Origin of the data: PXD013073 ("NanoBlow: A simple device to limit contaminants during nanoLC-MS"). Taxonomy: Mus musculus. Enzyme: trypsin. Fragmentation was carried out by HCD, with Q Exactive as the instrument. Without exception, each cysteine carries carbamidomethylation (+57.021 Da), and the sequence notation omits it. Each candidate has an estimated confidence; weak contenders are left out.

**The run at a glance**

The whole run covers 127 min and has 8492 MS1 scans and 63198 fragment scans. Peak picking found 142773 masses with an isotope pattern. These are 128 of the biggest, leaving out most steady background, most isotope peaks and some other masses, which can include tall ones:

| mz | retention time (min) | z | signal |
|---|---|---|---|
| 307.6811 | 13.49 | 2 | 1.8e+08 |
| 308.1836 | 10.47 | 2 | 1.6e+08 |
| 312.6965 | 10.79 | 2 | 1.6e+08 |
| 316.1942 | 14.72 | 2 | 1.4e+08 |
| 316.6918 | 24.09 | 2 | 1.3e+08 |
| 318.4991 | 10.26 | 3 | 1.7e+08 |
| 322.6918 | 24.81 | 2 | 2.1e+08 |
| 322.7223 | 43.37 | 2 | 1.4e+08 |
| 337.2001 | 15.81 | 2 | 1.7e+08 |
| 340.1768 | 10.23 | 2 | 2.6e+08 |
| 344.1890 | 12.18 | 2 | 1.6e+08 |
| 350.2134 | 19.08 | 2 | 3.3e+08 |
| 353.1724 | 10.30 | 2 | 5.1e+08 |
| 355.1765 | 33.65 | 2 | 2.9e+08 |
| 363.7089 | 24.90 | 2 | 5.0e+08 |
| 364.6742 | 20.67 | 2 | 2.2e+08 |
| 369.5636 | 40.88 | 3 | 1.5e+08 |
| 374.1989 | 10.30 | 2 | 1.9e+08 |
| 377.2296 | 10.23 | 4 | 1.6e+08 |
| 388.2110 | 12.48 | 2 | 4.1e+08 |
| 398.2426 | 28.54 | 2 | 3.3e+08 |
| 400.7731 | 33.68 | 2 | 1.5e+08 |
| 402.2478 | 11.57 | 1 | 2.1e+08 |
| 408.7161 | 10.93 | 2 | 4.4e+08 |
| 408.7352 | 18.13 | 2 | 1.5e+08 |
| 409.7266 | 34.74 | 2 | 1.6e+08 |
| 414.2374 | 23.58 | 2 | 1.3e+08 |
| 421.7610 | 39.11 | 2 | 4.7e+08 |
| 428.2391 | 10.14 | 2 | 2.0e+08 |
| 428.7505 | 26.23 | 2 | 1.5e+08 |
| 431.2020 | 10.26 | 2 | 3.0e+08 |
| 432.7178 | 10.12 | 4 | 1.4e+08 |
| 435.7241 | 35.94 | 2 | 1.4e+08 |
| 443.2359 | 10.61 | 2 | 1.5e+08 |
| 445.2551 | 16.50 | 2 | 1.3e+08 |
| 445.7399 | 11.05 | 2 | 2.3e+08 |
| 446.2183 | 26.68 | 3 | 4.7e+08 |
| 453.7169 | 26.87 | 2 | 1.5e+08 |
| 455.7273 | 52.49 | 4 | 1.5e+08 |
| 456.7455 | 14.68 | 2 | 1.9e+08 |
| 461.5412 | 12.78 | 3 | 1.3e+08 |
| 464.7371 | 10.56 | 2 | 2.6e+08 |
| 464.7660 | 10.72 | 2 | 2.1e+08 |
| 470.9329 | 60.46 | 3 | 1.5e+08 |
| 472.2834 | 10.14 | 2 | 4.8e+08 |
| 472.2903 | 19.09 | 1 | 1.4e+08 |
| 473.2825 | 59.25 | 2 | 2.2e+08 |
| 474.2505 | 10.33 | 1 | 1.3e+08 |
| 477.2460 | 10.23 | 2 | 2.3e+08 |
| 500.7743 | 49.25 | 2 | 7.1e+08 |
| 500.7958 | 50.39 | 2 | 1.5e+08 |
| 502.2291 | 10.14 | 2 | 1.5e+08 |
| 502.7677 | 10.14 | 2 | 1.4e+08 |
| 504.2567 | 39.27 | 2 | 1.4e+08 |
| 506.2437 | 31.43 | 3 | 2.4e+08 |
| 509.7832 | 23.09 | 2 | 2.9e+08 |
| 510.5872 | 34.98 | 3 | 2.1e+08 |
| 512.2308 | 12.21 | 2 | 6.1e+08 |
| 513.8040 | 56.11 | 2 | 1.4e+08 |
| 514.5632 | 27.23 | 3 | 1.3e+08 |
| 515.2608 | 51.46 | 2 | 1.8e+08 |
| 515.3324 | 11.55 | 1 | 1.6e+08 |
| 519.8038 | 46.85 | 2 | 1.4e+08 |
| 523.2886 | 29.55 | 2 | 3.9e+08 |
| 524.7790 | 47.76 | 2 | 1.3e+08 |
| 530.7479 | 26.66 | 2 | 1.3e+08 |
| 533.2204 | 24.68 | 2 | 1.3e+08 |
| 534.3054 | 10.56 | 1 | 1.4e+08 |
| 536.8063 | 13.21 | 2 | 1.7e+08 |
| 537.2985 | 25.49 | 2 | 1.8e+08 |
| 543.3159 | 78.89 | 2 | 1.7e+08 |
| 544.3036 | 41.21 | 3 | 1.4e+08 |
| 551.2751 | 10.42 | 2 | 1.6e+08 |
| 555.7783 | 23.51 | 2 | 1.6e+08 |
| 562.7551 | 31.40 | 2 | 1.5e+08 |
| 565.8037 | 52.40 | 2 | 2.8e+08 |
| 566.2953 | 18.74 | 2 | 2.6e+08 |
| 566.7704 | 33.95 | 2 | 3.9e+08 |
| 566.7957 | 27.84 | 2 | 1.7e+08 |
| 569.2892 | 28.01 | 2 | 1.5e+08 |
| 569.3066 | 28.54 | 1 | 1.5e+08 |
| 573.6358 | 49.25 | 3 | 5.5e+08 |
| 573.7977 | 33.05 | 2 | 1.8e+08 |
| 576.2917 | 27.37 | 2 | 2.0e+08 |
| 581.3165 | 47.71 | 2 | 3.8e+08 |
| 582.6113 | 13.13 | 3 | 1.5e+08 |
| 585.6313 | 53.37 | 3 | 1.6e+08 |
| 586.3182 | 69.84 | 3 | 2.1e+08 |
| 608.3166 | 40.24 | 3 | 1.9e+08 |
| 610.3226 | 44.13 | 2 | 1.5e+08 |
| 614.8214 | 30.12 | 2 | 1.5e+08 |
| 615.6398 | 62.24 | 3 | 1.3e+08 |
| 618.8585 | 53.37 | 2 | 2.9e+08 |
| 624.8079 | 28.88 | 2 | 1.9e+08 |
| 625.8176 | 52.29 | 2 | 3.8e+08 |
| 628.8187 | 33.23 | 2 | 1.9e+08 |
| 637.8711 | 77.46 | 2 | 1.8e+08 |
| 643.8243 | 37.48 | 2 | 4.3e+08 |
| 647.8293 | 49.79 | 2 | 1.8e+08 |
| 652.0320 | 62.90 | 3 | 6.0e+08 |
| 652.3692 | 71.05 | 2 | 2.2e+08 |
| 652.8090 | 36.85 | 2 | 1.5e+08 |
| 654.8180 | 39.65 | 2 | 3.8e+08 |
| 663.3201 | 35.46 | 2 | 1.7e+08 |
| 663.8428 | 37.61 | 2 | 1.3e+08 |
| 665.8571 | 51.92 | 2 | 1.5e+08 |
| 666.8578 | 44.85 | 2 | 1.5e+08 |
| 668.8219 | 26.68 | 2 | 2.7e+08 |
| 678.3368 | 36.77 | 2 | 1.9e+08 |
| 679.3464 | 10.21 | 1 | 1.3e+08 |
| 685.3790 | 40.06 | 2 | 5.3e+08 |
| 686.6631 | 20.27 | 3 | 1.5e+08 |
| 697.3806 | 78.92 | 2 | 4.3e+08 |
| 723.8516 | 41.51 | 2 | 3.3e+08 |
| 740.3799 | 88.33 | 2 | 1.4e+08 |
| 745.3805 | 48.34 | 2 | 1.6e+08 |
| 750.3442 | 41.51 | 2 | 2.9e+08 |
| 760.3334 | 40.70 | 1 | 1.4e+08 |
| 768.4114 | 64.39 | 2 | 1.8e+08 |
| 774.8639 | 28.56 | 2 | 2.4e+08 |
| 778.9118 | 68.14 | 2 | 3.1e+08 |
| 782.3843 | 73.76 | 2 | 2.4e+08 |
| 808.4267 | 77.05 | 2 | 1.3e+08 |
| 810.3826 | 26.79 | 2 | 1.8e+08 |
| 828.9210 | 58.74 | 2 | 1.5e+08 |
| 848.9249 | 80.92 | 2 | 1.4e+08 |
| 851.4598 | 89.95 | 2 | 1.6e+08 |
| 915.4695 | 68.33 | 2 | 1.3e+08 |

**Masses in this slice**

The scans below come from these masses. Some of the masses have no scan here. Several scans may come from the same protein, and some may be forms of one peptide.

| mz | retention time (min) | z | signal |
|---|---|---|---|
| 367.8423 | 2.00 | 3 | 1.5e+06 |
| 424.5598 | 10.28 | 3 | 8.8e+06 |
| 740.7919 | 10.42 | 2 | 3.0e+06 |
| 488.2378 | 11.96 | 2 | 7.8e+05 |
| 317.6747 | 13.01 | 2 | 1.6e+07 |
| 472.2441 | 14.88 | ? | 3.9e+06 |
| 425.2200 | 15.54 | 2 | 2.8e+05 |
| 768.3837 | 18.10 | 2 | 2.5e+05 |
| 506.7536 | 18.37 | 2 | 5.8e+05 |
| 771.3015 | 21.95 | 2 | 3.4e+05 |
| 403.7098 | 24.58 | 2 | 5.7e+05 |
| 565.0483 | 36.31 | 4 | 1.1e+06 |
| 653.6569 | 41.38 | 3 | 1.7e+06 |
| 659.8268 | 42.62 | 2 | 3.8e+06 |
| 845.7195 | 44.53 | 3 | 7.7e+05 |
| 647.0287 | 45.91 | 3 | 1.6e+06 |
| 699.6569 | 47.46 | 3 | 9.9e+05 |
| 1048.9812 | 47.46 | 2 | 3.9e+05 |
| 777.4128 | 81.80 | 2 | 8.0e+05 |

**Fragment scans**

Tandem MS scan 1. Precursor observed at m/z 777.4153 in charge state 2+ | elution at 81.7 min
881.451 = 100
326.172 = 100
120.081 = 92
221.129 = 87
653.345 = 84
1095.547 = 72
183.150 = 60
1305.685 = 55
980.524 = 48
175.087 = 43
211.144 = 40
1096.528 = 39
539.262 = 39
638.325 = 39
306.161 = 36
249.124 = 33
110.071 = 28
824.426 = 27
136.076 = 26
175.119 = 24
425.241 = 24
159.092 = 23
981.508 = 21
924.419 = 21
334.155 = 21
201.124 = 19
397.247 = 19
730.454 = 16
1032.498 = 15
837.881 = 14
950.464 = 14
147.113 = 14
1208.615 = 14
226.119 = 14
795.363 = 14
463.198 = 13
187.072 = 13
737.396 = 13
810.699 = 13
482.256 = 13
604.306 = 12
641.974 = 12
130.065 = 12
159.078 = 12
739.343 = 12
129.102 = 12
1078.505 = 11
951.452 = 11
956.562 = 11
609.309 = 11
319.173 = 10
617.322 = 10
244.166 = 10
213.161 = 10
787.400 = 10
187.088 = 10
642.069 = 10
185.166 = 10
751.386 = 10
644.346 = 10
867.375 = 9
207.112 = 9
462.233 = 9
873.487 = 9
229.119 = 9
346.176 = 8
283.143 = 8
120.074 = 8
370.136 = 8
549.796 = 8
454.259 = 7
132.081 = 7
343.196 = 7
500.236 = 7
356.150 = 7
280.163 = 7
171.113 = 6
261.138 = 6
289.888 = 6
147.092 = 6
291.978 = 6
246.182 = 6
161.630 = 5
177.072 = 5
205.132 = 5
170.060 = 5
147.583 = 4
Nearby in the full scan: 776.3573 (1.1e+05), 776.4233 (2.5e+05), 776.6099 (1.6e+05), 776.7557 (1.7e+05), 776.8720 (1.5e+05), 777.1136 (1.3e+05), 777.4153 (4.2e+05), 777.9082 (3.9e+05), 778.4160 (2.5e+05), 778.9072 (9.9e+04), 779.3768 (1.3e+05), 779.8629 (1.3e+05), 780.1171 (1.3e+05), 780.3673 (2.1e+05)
Ions assigned: F immonium 120.081, Y immonium 136.076, y1 175.119, internal PL-CO 183.150, internal LD-CO 201.124, internal PL 211.144, a2 221.129, internal LD 229.119, b2 249.124, y3 319.173, internal PLD 326.172, internal VGSV 343.196, b3 346.176, internal PLDV 425.241, y10-NH3^2 482.256, y5 539.262, y6 638.325, y13-H2O^2 644.346, y13^2 653.345, y7 737.396, y8 824.426, y9 881.451, y10 980.524, y11 1095.547, y13 1305.685
Peptide candidates:
1. TFPLDVGSVVGYSGR (confidence 90%)
From: Prolyl endopeptidase (Prep, Q9QUR6)

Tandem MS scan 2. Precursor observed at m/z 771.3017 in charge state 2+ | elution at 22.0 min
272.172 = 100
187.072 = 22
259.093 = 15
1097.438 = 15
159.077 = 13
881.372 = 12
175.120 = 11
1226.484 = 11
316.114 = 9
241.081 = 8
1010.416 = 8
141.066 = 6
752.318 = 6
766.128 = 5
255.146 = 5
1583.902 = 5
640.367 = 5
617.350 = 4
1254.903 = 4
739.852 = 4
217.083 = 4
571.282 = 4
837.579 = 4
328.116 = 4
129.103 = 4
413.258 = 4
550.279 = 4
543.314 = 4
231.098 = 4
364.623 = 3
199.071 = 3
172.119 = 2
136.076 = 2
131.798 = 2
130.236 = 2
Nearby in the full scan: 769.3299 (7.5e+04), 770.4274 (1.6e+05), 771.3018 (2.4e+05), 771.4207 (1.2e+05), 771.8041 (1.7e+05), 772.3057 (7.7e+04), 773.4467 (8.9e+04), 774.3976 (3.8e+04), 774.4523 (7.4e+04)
Ions assigned: Y immonium 136.076, a2 159.077, y1 175.120, b2 187.072, internal ES-H2O 199.071, internal ES 217.083, internal EE-CO 231.098, internal EE-H2O 241.081, y2-NH3 255.146, internal EE 259.093, y2 272.172, b3 316.114, y6 752.318, y7 881.372, y8 1010.416, y9 1097.438, y10 1226.484
Peptide candidates:
1. GEEESEEDSYDPR (confidence 99%)
From: Protein bassoon (Bsn, O88737)

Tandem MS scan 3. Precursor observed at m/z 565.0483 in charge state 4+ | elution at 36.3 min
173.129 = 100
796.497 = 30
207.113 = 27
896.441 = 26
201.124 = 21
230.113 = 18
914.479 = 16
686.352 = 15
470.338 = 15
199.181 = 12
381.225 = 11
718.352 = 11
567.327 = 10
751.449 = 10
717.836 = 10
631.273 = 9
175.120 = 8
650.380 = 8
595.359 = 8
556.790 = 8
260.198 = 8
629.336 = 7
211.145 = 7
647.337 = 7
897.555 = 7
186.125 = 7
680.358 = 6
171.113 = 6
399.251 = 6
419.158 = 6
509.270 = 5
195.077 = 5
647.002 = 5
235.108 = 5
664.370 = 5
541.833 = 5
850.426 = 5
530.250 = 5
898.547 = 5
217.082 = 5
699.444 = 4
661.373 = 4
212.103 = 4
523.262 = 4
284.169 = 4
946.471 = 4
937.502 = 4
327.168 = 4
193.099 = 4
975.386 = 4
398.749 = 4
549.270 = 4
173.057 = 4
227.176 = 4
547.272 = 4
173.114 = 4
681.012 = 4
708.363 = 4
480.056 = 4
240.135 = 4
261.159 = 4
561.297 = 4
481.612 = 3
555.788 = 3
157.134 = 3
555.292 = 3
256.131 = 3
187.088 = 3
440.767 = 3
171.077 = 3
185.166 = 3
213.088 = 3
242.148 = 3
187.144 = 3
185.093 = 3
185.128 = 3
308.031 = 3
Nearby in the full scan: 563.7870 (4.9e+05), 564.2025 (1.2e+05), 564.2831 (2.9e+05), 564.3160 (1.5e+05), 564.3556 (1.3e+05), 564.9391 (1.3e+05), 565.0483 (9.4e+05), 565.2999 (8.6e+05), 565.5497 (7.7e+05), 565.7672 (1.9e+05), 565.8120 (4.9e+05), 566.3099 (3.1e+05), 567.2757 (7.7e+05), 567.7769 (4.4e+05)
Ions assigned: a2 173.129, y3^2 187.144, b2 201.124, y2 260.198, internal PTQ 327.168, y7^2 398.749, y8-NH3^2 440.767, y4 470.338, y10^2 541.833, y18^3 686.352, y6 699.444, y7 796.497, y15^2 850.426, y8 897.555, y16^2 914.479
Peptide candidates:
1. SITQKDEEEDGKTPTQPLLK (confidence 99%)
From: Solute carrier family 12 member 2 (Slc12a2, P55012)

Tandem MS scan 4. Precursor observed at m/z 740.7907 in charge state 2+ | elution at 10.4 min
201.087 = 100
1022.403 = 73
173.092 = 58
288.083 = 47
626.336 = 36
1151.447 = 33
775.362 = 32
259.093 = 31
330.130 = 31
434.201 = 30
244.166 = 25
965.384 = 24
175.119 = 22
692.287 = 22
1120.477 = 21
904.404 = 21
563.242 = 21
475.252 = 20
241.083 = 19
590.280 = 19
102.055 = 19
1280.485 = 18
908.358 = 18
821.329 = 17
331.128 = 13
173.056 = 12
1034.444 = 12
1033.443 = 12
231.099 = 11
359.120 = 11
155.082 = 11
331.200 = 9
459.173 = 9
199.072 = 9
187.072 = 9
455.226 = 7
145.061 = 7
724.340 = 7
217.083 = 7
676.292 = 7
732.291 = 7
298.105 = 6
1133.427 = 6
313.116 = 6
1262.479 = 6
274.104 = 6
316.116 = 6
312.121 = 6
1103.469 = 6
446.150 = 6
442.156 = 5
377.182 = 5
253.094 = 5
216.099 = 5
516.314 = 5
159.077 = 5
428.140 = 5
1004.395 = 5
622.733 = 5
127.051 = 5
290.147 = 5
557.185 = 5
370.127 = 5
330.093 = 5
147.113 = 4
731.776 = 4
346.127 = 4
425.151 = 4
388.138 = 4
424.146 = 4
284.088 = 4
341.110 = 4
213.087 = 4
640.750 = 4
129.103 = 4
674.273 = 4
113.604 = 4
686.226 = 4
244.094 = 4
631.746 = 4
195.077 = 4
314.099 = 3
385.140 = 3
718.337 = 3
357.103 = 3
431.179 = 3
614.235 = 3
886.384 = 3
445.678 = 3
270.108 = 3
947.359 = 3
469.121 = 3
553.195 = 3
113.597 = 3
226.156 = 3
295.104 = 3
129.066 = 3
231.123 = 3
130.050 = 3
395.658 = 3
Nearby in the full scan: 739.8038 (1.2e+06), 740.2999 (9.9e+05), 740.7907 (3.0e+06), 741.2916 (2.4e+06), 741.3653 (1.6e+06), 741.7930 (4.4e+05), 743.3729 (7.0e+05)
Ions assigned: E immonium 102.055, internal GS-H2O 127.051, internal GS 145.061, internal EG-CO 159.077, a2 173.092, y1 175.119, internal EG 187.072, internal SE-H2O 199.072, b2 201.087, internal SE 217.083, internal EE-CO 231.099, internal EE-H2O 241.083, internal EGG 244.094, internal EE 259.093, internal GSE 274.104, y2 290.147, internal EEG-H2O 298.105, b3-H2O 312.121, internal EEG 316.116, b3 330.130, internal EGGS 331.128, internal SEE 346.127, internal EEE-H2O 370.127, y3 377.182, internal EEE 388.138, a4 431.179, y4 434.201, y8-H2O^2 445.678, b4 459.173, y5 563.242, y12-H2O^2 631.746, y12^2 640.750, y6-H2O 674.273, y6 692.287, precursor-H2O^2 731.776, y7 821.329, y8 908.358, y9 965.384, y10-H2O 1004.395, y10 1022.403, y11-H2O 1133.427, y11 1151.447, y12-H2O 1262.479, y12 1280.485
Peptide candidates:
1. AEEEGGSEEEGSDR (confidence 99%)
From: Neurofilament medium polypeptide (Nefm, P08553)

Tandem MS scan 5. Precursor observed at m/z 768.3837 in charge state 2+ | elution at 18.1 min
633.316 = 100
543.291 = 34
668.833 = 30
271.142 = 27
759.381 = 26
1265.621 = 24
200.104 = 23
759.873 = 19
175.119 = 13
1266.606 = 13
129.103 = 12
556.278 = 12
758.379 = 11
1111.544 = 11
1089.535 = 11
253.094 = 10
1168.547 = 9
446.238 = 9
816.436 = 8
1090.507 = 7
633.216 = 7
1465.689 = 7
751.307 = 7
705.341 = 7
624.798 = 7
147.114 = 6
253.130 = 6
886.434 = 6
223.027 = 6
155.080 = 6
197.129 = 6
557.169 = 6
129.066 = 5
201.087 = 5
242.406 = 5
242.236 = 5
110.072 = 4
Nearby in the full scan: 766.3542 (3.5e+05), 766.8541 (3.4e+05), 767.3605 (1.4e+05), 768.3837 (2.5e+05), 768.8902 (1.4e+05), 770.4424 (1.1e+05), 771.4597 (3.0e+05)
Ions assigned: internal PG 155.080, y1 175.119, b2 200.104, b3-H2O 253.130, b3 271.142, y4 446.238, y5 543.291, y10^2 556.278, y12-NH3^2 624.798, y12^2 633.316, y13^2 668.833, y7 758.379, precursor-H2O^2 759.381, precursor-NH3^2 759.873, y8 886.434, b11 1090.507, y10 1111.544, y12 1265.621
Peptide candidates:
1. QAAPGPQQSQPPSSR (confidence 99%)
From: Protein bassoon (Bsn, O88737)

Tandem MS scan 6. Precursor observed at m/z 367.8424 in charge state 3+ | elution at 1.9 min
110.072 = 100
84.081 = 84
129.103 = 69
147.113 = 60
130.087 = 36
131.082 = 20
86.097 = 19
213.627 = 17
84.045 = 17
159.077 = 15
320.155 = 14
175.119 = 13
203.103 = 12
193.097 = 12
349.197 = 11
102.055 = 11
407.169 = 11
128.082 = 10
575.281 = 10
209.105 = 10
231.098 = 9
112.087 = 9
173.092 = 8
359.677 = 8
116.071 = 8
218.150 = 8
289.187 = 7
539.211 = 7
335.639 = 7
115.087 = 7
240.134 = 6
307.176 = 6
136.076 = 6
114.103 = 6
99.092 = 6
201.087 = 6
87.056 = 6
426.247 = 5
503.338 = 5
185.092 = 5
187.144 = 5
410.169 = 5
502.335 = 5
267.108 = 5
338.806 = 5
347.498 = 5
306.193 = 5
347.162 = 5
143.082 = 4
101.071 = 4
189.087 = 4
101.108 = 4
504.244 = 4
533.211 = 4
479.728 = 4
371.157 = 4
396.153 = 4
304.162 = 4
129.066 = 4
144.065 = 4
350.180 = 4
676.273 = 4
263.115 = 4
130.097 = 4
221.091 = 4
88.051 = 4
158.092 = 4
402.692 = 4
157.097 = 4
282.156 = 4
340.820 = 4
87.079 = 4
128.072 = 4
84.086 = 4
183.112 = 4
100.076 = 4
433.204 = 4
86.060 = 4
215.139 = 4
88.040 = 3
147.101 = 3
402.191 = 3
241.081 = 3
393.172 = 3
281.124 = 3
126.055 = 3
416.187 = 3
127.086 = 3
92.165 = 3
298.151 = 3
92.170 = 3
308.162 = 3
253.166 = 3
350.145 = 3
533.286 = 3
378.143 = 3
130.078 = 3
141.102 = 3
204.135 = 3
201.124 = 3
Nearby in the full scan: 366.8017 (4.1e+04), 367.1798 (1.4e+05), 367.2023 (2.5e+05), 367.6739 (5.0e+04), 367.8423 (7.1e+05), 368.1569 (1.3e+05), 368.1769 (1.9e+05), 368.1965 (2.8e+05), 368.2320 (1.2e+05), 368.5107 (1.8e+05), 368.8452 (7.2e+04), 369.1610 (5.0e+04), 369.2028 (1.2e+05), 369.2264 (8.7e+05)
Ions assigned: E-H2O immonium 84.045, K-NH3 immonium 84.081, K immonium 101.108, E immonium 102.055, H immonium 110.072, a1 116.071, y1-H2O 129.103, y1-NH3 130.087, b1 144.065, y1 147.113, y2-NH3 201.124, y4^2 213.627, y2 218.150, b2-H2O 263.115, b2 281.124, y5^2 282.156, y3 289.187, y8^3 320.155, internal HEE-H2O 378.143, internal HEE 396.153, y7-H2O^2 402.191, b6^2 407.169, b3 410.169, y4 426.247, y8^2 479.728, internal HEEH 533.211, b4 539.211, b5 676.273
Peptide candidates:
1. [Acetyl]-THEEHHAAK (confidence 99%)
From: ATP-dependent 6-phosphofructokinase, muscle type (Pfkm, P47857)

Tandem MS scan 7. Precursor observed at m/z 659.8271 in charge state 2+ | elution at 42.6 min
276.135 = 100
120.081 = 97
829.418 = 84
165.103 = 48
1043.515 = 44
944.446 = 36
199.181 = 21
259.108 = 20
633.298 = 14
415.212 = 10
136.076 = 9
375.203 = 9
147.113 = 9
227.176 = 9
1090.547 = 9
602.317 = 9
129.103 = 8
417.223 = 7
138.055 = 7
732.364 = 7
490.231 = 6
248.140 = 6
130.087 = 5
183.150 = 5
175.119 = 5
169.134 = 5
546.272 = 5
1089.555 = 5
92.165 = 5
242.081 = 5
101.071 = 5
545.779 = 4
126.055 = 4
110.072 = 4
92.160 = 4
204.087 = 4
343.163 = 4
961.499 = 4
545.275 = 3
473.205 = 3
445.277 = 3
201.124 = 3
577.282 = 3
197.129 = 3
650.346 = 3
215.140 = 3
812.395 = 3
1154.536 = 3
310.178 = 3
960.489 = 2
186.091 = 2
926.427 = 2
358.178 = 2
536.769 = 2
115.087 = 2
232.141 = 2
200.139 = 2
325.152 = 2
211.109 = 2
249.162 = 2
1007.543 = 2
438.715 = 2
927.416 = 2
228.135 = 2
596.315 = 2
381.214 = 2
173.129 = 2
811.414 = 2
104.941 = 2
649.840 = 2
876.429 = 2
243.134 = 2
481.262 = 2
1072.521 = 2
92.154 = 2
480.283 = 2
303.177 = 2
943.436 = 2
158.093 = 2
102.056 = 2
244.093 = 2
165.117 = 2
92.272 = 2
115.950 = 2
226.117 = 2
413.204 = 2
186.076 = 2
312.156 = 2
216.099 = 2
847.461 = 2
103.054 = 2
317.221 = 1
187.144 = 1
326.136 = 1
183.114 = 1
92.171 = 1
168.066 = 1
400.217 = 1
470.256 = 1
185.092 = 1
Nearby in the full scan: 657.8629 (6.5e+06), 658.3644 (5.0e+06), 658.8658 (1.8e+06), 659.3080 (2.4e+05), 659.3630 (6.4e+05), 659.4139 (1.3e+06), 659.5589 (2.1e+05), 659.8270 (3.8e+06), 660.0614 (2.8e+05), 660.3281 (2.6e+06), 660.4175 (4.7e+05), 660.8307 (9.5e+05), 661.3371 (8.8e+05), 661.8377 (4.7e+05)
Ions assigned: Q immonium 101.071, E immonium 102.056, F immonium 120.081, y1-NH3 158.093, internal PV-CO 169.134, y1 175.119, internal PV 197.129, internal QV-CO 200.139, internal EN-CO 216.099, internal QV 228.135, y2 232.141, internal EN 244.093, a2 248.140, b2-NH3 259.108, b2 276.135, y3 303.177, internal VDP 312.156, internal QVD 343.163, b3-NH3 358.178, b3 375.203, internal PVSE 413.204, y8^2 415.212, y4 417.223, b4-NH3 473.205, b4 490.231, y11-H2O^2 577.282, y6 633.298, y7 732.364, y8-H2O 811.414, y8-NH3 812.395, y8 829.418, y9-H2O 926.427, y9-NH3 927.416, y9 944.446, y10 1043.515, y11-NH3 1154.536
Peptide candidates:
1. FQVDPVSENAGR (confidence 99%)
From: Solute carrier family 12 member 2 (Slc12a2, P55012)

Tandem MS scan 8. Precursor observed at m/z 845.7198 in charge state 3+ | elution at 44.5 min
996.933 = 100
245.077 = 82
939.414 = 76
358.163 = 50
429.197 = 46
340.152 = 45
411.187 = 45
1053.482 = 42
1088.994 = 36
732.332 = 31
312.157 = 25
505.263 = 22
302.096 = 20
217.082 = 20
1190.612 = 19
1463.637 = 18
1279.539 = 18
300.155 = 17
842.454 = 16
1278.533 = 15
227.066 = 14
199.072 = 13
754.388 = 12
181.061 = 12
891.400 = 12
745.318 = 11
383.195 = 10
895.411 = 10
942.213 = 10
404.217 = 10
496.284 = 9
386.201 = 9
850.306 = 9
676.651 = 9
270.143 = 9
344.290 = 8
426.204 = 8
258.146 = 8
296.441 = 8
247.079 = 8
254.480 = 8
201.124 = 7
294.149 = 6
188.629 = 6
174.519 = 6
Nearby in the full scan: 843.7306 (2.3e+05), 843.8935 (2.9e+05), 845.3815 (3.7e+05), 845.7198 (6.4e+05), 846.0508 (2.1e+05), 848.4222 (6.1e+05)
Ions assigned: a2 217.082, b2-H2O 227.066, b2 245.077, y2-H2O 258.146, internal DIA 300.155, internal N[Deamidated]GE 302.096, b3-H2O 340.152, b3 358.163, y3-H2O 386.201, y3 404.217, b4-H2O 411.187, b4 429.197, y4 505.263, y12^2 732.332, y7 891.400, y16^2 939.414, y17^2 996.933, y18^2 1053.482, y19^2 1088.994, y10 1278.533, y10 isotope 1279.539, y12 1463.637
Peptide candidates:
1. EDIAIN[Deamidated]GEVEGKEEEEQETQEK via the M+1 peak (confidence 90%)
From: Neurofilament medium polypeptide (Nefm, P08553)

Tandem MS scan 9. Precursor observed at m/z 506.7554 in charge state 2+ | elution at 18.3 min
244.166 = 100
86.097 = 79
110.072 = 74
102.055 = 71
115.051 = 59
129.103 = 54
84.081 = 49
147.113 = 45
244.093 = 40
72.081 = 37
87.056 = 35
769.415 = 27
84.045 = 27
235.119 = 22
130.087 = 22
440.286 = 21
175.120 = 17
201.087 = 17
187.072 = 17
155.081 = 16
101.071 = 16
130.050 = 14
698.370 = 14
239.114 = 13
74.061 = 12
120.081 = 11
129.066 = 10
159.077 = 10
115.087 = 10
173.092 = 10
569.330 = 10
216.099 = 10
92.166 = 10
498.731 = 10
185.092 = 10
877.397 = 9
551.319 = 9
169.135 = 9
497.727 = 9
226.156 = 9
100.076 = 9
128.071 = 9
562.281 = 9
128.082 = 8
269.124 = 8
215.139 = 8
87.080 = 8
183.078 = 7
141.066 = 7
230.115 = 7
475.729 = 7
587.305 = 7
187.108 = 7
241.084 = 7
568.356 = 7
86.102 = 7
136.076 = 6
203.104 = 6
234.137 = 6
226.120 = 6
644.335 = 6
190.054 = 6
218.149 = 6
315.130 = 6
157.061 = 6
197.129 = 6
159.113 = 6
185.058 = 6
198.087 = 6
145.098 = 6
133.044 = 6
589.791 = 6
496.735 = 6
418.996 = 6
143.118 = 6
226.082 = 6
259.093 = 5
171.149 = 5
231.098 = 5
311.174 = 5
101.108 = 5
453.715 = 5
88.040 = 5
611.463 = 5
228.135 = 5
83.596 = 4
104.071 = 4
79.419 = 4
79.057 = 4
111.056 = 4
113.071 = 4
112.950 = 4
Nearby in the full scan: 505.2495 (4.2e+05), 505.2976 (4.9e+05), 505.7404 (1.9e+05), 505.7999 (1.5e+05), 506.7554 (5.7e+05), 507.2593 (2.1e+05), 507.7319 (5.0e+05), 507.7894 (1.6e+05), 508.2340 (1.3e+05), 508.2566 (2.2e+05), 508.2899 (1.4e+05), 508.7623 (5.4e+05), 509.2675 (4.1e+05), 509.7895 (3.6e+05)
Ions assigned: V immonium 72.081, E-H2O immonium 84.045, K-NH3 immonium 84.081, a2 87.056, K immonium 101.108, E immonium 102.055, b2 115.051, y1-H2O 129.103, y1-NH3 130.087, y1 147.113, a3 216.099, b3-H2O 226.082, y2-H2O 226.156, b3 244.093, y2 244.166, b4 315.130, y4 440.286, y5-H2O 551.319, y5 569.330, y6 698.370, y7 769.415
Peptide candidates:
1. GGEAEEPVPK (confidence 99%)
From: Protein bassoon (Bsn, O88737)

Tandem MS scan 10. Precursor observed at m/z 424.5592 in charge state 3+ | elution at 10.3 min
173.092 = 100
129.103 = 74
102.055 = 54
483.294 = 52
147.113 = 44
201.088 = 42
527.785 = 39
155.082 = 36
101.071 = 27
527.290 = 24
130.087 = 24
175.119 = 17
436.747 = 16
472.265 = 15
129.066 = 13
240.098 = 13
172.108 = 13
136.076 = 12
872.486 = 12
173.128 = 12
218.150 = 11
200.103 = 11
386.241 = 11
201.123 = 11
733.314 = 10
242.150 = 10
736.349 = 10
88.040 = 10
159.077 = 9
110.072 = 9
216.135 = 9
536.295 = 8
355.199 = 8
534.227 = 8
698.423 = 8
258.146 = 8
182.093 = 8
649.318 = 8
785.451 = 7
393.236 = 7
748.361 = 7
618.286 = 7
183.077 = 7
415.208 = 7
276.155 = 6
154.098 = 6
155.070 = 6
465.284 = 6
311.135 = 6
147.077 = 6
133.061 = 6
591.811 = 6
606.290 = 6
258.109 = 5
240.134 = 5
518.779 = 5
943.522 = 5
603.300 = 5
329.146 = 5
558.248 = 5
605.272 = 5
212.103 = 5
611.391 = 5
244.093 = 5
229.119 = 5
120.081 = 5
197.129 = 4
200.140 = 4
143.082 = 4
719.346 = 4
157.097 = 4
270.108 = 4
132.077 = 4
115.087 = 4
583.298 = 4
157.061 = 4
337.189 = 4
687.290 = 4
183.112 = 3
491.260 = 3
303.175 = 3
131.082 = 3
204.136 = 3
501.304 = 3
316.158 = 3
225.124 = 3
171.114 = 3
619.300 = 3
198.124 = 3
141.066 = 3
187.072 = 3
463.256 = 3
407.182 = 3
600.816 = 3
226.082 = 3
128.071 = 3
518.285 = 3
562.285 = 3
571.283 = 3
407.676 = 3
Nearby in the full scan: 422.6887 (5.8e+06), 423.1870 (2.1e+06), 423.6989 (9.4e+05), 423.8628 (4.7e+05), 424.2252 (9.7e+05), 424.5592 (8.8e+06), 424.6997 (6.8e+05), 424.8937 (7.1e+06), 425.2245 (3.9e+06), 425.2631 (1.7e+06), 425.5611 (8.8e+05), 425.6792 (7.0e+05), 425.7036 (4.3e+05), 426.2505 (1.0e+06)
Ions assigned: Q immonium 101.071, E immonium 102.055, internal AA-CO 115.087, y1-H2O 129.103, y1-NH3 130.087, internal AS-CO 131.082, internal AS-H2O 141.066, internal AA 143.082, y1 147.113, internal AS 159.077, internal QA-CO 172.108, a2 173.092, b2-H2O 183.077, internal SK-H2O 198.124, internal QA 200.103, y2-H2O 200.140, b2 201.088, y2-NH3 201.123, internal SK 216.135, y2 218.150, internal EQ-H2O 240.098, internal PAA 240.134, y5^2 242.150, internal EQ 258.109, b3-H2O 311.135, b3 329.146, internal PPAA 337.189, y4 386.241, y9^2 436.747, y10-H2O^2 463.256, y10^2 472.265, y5 483.294, y11-H2O^2 527.290, y11-NH3^2 527.785, y11^2 536.295, y12-H2O^2 591.811, y12^2 600.816, y6 611.391, y7 698.423, y8 785.451, y9 872.486, y10 943.522
Peptide candidates:
1. AEQASSSKPPAAK (confidence 99%)
From: Protein bassoon (Bsn, O88737)

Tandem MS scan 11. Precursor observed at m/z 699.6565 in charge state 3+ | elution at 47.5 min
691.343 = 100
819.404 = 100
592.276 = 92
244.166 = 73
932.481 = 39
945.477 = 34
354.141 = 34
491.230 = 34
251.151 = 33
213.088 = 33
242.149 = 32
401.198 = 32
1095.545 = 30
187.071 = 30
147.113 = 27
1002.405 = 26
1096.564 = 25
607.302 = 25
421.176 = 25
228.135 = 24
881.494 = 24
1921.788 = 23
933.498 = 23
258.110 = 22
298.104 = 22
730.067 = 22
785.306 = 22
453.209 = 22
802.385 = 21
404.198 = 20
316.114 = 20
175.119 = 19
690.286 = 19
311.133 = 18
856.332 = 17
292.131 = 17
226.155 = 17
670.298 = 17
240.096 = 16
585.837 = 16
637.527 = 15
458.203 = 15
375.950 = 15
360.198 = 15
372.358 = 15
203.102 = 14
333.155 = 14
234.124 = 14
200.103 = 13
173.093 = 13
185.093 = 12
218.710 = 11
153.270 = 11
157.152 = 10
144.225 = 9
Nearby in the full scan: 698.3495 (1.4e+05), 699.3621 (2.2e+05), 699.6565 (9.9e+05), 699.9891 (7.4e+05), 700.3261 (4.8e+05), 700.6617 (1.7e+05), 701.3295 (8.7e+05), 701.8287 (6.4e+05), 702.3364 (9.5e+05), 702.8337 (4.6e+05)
Ions assigned: y1 147.113, internal EG 187.071, internal QA 200.103, a2 203.102, b2-H2O 213.088, y2-H2O 226.155, internal QV 228.135, internal EQ-H2O 240.096, internal LQ 242.149, y2 244.166, internal EQ 258.110, internal QY 292.131, internal EGE-H2O 298.104, internal EGE 316.114, y7-H2O^2 401.198, y3 404.198, y4 491.230, y5 592.276, y6 691.343, b7-H2O 785.306, y7-NH3 802.385, y7 819.404, b8-H2O 856.332, y8 932.481, b9 1002.405, y9 1095.545
Peptide candidates:
1. ETEGEEQAQYLQVTSCPK (confidence 99%)
From: Potassium voltage-gated channel subfamily A member 2 (Kcna2, P63141)

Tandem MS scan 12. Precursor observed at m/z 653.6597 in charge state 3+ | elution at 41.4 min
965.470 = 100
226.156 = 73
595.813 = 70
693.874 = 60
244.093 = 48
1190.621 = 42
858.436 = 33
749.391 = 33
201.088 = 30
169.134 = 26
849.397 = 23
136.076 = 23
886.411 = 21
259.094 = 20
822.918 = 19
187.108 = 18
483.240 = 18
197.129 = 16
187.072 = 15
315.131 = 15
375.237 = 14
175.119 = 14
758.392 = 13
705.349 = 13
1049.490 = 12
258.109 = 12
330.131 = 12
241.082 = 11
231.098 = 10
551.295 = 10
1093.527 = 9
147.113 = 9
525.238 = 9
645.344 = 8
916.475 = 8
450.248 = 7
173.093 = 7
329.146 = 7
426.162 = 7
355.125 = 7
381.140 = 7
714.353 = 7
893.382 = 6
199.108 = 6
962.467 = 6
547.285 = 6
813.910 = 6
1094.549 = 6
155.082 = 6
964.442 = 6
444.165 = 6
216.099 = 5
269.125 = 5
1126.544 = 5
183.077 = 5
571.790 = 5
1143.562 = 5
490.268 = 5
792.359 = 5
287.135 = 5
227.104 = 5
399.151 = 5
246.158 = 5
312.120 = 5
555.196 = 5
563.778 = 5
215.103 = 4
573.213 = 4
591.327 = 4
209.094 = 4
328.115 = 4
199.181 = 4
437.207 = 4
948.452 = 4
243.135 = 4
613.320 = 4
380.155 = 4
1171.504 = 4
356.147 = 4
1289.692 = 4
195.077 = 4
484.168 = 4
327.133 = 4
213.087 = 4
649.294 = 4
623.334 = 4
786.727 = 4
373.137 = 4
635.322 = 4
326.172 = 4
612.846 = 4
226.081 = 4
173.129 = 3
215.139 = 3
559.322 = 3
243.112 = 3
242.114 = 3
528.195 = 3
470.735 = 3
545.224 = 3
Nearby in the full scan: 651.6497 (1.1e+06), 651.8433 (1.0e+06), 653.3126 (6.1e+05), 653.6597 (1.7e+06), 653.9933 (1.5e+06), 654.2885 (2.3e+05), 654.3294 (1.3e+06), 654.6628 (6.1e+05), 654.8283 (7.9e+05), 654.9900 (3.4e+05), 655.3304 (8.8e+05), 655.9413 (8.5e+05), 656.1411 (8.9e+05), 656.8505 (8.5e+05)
Against scan 9, this peptide measures about 946.46 Da heavier. The peaks in common include scan 9's b3 and b4. Moved by the same mass: scan 9's y2 to 1190.621 (y10 here).
Ions assigned: Y immonium 136.076, internal PV-CO 169.134, internal EA-CO 173.093, y1 175.119, internal EA-H2O 183.077, internal GE 187.072, internal PV 197.129, internal EP-CO 199.108, internal EA 201.088, internal EP-H2O 209.094, a3 216.099, b3-H2O 226.081, internal PK 226.156, internal EP 227.104, internal EE-CO 231.098, internal EE-H2O 241.082, b3 244.093, internal GEA 258.109, internal EE 259.094, a4 287.135, internal EAE-H2O 312.120, b4 315.131, internal EPV 326.172, internal EAE 330.131, internal EEP 356.147, y3 375.237, b5-H2O 426.162, y8^2 483.240, y4 490.268, a6 545.224, y9^2 547.285, b6-H2O 555.196, b6 573.213, y10^2 595.813, y11^2 645.344, y12^2 693.874, y6 705.349, y13-H2O^2 749.391, y13^2 758.392, y14-H2O^2 813.910, y14^2 822.918, b16^2 849.397, y15^2 858.436, y8-NH3 948.452, y8 965.470, y10 1190.621, y11 1289.692
Peptide candidates:
1. GGEAEEPVPKPYSQDLSR (confidence 99%)
From: Protein bassoon (Bsn, O88737)

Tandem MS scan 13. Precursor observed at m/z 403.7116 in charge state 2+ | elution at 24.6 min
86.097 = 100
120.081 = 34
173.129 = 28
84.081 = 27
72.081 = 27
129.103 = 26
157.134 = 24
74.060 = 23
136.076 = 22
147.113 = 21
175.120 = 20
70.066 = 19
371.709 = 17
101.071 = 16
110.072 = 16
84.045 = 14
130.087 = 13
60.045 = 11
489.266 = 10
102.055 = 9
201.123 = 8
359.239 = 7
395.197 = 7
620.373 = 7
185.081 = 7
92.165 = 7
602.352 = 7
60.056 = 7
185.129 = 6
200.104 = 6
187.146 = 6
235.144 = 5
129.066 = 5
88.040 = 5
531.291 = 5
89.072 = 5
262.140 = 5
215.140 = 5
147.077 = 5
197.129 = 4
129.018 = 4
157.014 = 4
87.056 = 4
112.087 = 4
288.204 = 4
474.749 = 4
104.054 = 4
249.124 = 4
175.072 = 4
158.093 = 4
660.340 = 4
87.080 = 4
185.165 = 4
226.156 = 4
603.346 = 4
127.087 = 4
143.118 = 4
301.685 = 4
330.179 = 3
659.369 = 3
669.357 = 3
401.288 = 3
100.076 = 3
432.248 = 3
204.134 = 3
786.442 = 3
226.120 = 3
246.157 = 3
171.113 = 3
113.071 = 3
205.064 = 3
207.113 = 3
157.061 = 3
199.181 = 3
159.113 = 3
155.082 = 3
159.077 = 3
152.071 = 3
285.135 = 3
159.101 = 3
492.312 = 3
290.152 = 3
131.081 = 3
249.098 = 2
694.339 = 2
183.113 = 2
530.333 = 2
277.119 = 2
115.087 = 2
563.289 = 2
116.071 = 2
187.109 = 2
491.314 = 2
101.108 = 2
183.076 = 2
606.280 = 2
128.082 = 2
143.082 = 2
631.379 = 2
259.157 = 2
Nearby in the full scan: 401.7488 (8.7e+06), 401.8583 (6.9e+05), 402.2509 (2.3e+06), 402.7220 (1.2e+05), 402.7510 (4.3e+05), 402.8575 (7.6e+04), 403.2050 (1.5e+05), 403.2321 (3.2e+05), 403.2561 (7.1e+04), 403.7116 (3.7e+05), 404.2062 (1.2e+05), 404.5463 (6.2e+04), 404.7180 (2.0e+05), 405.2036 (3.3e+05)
Ions assigned: K-NH3 immonium 84.081, L/I immonium 86.097, D immonium 88.040, K immonium 101.108, M immonium 104.054, y1-H2O 129.103, y1-NH3 130.087, y1 147.113, b2 205.064, y2 262.140, a3 290.152, precursor-CH4SO^2 371.709, precursor-NH3^2 395.197, y4 432.248, y5 489.266, y6 602.352, y7 659.369
Peptide candidates:
1. M[Oxidation]GIGGLDK (confidence 99%)
From: Vesicle-fusing ATPase (Nsf, P46460)

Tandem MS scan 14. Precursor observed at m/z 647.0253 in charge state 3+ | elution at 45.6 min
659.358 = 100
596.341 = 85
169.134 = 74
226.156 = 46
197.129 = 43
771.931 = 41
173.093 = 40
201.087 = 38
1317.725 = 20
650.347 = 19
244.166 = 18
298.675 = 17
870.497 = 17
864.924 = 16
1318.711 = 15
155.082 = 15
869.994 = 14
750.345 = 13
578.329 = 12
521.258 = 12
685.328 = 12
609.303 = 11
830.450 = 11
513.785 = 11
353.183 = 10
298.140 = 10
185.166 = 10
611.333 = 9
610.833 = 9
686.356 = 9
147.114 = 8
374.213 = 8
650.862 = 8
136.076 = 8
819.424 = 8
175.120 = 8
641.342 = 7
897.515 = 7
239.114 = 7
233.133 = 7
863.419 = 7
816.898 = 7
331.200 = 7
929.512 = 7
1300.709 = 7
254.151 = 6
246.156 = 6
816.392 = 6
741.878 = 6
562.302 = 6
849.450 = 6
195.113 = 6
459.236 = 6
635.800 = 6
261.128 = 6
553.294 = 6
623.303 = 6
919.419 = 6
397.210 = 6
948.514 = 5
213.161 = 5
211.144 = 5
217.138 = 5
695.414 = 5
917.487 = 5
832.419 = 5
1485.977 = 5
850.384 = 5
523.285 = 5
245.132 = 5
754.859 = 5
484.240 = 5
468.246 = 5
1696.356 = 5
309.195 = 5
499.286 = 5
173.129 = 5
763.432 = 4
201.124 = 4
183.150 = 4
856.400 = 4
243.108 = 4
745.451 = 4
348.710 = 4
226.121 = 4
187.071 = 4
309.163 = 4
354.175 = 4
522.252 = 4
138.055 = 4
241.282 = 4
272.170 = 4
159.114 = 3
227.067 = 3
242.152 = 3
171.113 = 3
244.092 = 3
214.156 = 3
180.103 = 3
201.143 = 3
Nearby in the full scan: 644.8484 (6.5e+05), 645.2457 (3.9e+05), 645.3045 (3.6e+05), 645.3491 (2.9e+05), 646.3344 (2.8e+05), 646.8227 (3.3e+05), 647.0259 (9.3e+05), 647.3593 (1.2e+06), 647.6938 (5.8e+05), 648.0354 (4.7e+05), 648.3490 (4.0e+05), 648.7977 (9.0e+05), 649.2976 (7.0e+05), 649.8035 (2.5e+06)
Ions assigned: y1 147.114, internal PG 155.082, internal PV-CO 169.134, a2 173.093, internal TV-CO 173.129, internal PP 195.113, internal PV 197.129, b2 201.087, internal TV 201.124, y2-H2O 226.156, y2 244.166, b3 298.140, y6^2 298.675, internal PPGT 353.183, b4 397.210, y5 499.286, y10^2 513.785, y11-H2O^2 553.294, y11^2 562.302, y6-H2O 578.329, y6 596.341, y12^2 610.833, y12^2 isotope 611.333, internal PPPETT 623.303, precursor-NH3^3 641.342, y13-H2O^2 650.347, y13^2 659.358, y7 695.414, y15^2 771.931, y17^2 869.994, y17^2 isotope 870.497, y9 897.515, y13 1317.725
Peptide candidates:
1. AEPVPKPPPETTVPPGTPK (confidence 99%)
From: Protein bassoon (Bsn, O88737)

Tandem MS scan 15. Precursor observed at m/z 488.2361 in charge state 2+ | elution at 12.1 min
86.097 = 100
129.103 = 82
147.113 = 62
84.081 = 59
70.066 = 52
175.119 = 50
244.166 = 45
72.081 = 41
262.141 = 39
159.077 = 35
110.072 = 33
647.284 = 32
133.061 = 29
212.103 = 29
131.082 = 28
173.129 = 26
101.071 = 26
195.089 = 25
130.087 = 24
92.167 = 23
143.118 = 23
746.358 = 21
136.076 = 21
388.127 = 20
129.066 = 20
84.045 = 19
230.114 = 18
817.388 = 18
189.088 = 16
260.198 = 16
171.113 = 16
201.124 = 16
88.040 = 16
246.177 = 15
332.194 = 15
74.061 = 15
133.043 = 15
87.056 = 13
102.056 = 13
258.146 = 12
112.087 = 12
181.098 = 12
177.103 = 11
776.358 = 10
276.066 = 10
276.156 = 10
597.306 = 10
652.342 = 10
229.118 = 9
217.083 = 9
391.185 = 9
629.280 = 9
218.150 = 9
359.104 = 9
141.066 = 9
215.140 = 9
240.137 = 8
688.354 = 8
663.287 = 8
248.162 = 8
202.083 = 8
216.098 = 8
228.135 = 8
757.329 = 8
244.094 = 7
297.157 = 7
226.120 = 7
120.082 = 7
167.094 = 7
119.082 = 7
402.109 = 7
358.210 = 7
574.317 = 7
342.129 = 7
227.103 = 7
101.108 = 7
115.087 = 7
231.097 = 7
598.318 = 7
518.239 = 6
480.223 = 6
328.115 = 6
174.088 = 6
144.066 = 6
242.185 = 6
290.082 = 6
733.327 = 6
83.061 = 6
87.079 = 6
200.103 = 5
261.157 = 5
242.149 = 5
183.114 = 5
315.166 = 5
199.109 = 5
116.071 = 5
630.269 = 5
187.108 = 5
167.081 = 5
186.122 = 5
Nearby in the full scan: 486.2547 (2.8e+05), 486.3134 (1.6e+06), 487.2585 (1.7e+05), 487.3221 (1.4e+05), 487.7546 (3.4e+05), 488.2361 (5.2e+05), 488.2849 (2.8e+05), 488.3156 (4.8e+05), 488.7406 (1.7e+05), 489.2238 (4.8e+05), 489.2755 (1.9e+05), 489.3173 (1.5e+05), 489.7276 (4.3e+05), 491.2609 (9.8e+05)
Ions assigned: P immonium 70.066, V immonium 72.081, E-H2O immonium 84.045, K-NH3 immonium 84.081, K immonium 101.108, E immonium 102.056, y1-H2O 129.103, y1-NH3 130.087, a2 131.082, C(cam) immonium 133.043, b2-H2O 141.066, y1 147.113, b2 159.077, b3-H2O 212.103, b3 230.114, internal SAV-H2O 240.137, y2 244.166, internal SAV 258.146, y4 358.210, y5 518.239, y6-H2O 629.280, y6 647.284, y7 746.358, y8 817.388
Peptide candidates:
1. ASAVECGGPK (confidence 99%)
From: Rab-3A-interacting protein (Rab3ip, Q68EF0)

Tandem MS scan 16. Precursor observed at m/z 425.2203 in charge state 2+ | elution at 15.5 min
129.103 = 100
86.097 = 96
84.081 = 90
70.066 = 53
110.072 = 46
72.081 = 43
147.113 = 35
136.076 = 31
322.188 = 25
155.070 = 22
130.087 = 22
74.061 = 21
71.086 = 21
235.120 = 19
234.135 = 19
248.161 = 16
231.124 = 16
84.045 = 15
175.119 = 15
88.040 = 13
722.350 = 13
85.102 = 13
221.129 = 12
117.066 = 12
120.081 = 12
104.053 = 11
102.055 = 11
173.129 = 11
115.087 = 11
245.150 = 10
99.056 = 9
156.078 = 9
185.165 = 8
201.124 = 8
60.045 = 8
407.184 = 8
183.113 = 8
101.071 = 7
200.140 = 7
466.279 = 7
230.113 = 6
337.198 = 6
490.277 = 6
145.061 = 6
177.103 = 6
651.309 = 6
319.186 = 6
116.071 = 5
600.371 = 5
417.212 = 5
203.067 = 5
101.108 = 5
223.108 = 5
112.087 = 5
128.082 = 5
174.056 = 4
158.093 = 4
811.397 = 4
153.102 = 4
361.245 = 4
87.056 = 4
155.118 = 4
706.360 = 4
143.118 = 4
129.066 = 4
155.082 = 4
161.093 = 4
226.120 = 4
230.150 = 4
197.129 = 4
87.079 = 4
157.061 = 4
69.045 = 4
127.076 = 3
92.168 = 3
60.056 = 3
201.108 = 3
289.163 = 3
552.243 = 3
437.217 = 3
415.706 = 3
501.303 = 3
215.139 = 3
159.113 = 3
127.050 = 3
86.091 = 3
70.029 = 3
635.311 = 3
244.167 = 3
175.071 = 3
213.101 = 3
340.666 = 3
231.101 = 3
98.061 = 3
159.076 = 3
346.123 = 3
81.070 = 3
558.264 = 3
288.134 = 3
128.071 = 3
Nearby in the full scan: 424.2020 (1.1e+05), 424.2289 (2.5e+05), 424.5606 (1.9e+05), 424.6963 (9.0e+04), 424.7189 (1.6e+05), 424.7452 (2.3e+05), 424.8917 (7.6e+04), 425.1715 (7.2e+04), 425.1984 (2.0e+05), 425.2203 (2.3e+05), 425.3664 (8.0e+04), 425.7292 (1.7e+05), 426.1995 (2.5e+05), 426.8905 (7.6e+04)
Ions assigned: nothing assigned
Peptide candidates: unknown

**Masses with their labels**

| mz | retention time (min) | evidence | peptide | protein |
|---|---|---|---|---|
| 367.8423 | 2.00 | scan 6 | [Acetyl]-THEEHHAAK | Pfkm |
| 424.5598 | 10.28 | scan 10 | AEQASSSKPPAAK | Bsn |
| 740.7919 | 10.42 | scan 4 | AEEEGGSEEEGSDR | Nefm |
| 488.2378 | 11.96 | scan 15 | ASAVECGGPK | Rab3ip |
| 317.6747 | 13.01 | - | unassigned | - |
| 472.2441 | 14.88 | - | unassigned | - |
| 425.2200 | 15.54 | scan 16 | unassigned | - |
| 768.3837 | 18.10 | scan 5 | QAAPGPQQSQPPSSR | Bsn |
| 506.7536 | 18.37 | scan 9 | GGEAEEPVPK | Bsn |
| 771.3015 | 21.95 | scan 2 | GEEESEEDSYDPR | Bsn |
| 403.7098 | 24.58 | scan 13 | M[Oxidation]GIGGLDK | Nsf |
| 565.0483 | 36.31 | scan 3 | SITQKDEEEDGKTPTQPLLK | Slc12a2 |
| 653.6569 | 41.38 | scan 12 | GGEAEEPVPKPYSQDLSR | Bsn |
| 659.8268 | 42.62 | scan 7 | FQVDPVSENAGR | Slc12a2 |
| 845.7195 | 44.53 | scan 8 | EDIAIN[Deamidated]GEVEGKEEEEQETQEK via the M+1 peak | Nefm |
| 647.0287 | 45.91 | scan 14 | AEPVPKPPPETTVPPGTPK | Bsn |
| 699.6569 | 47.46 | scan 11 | ETEGEEQAQYLQVTSCPK | Kcna2 |
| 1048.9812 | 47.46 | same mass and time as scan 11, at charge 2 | ETEGEEQAQYLQVTSCPK | Kcna2 |
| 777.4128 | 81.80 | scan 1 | TFPLDVGSVVGYSGR | Prep |

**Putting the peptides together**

- Scans 2, 5, 9, 10, 12 and 14: 6 peptides of Protein bassoon (Bsn, O88737). These scans cover residues 629-647, 671-688, 3297-3309, 3760-3774 and 3854-3866 of its 3942 residues.
- Scans 3 and 7: 2 peptides of Solute carrier family 12 member 2 (Slc12a2, P55012). These scans cover residues 78-89 and 965-984 of its 1205 residues.
- Scans 4 and 8: 2 peptides of Neurofilament medium polypeptide (Nefm, P08553). These scans cover residues 709-722 and 730-751 of its 848 residues.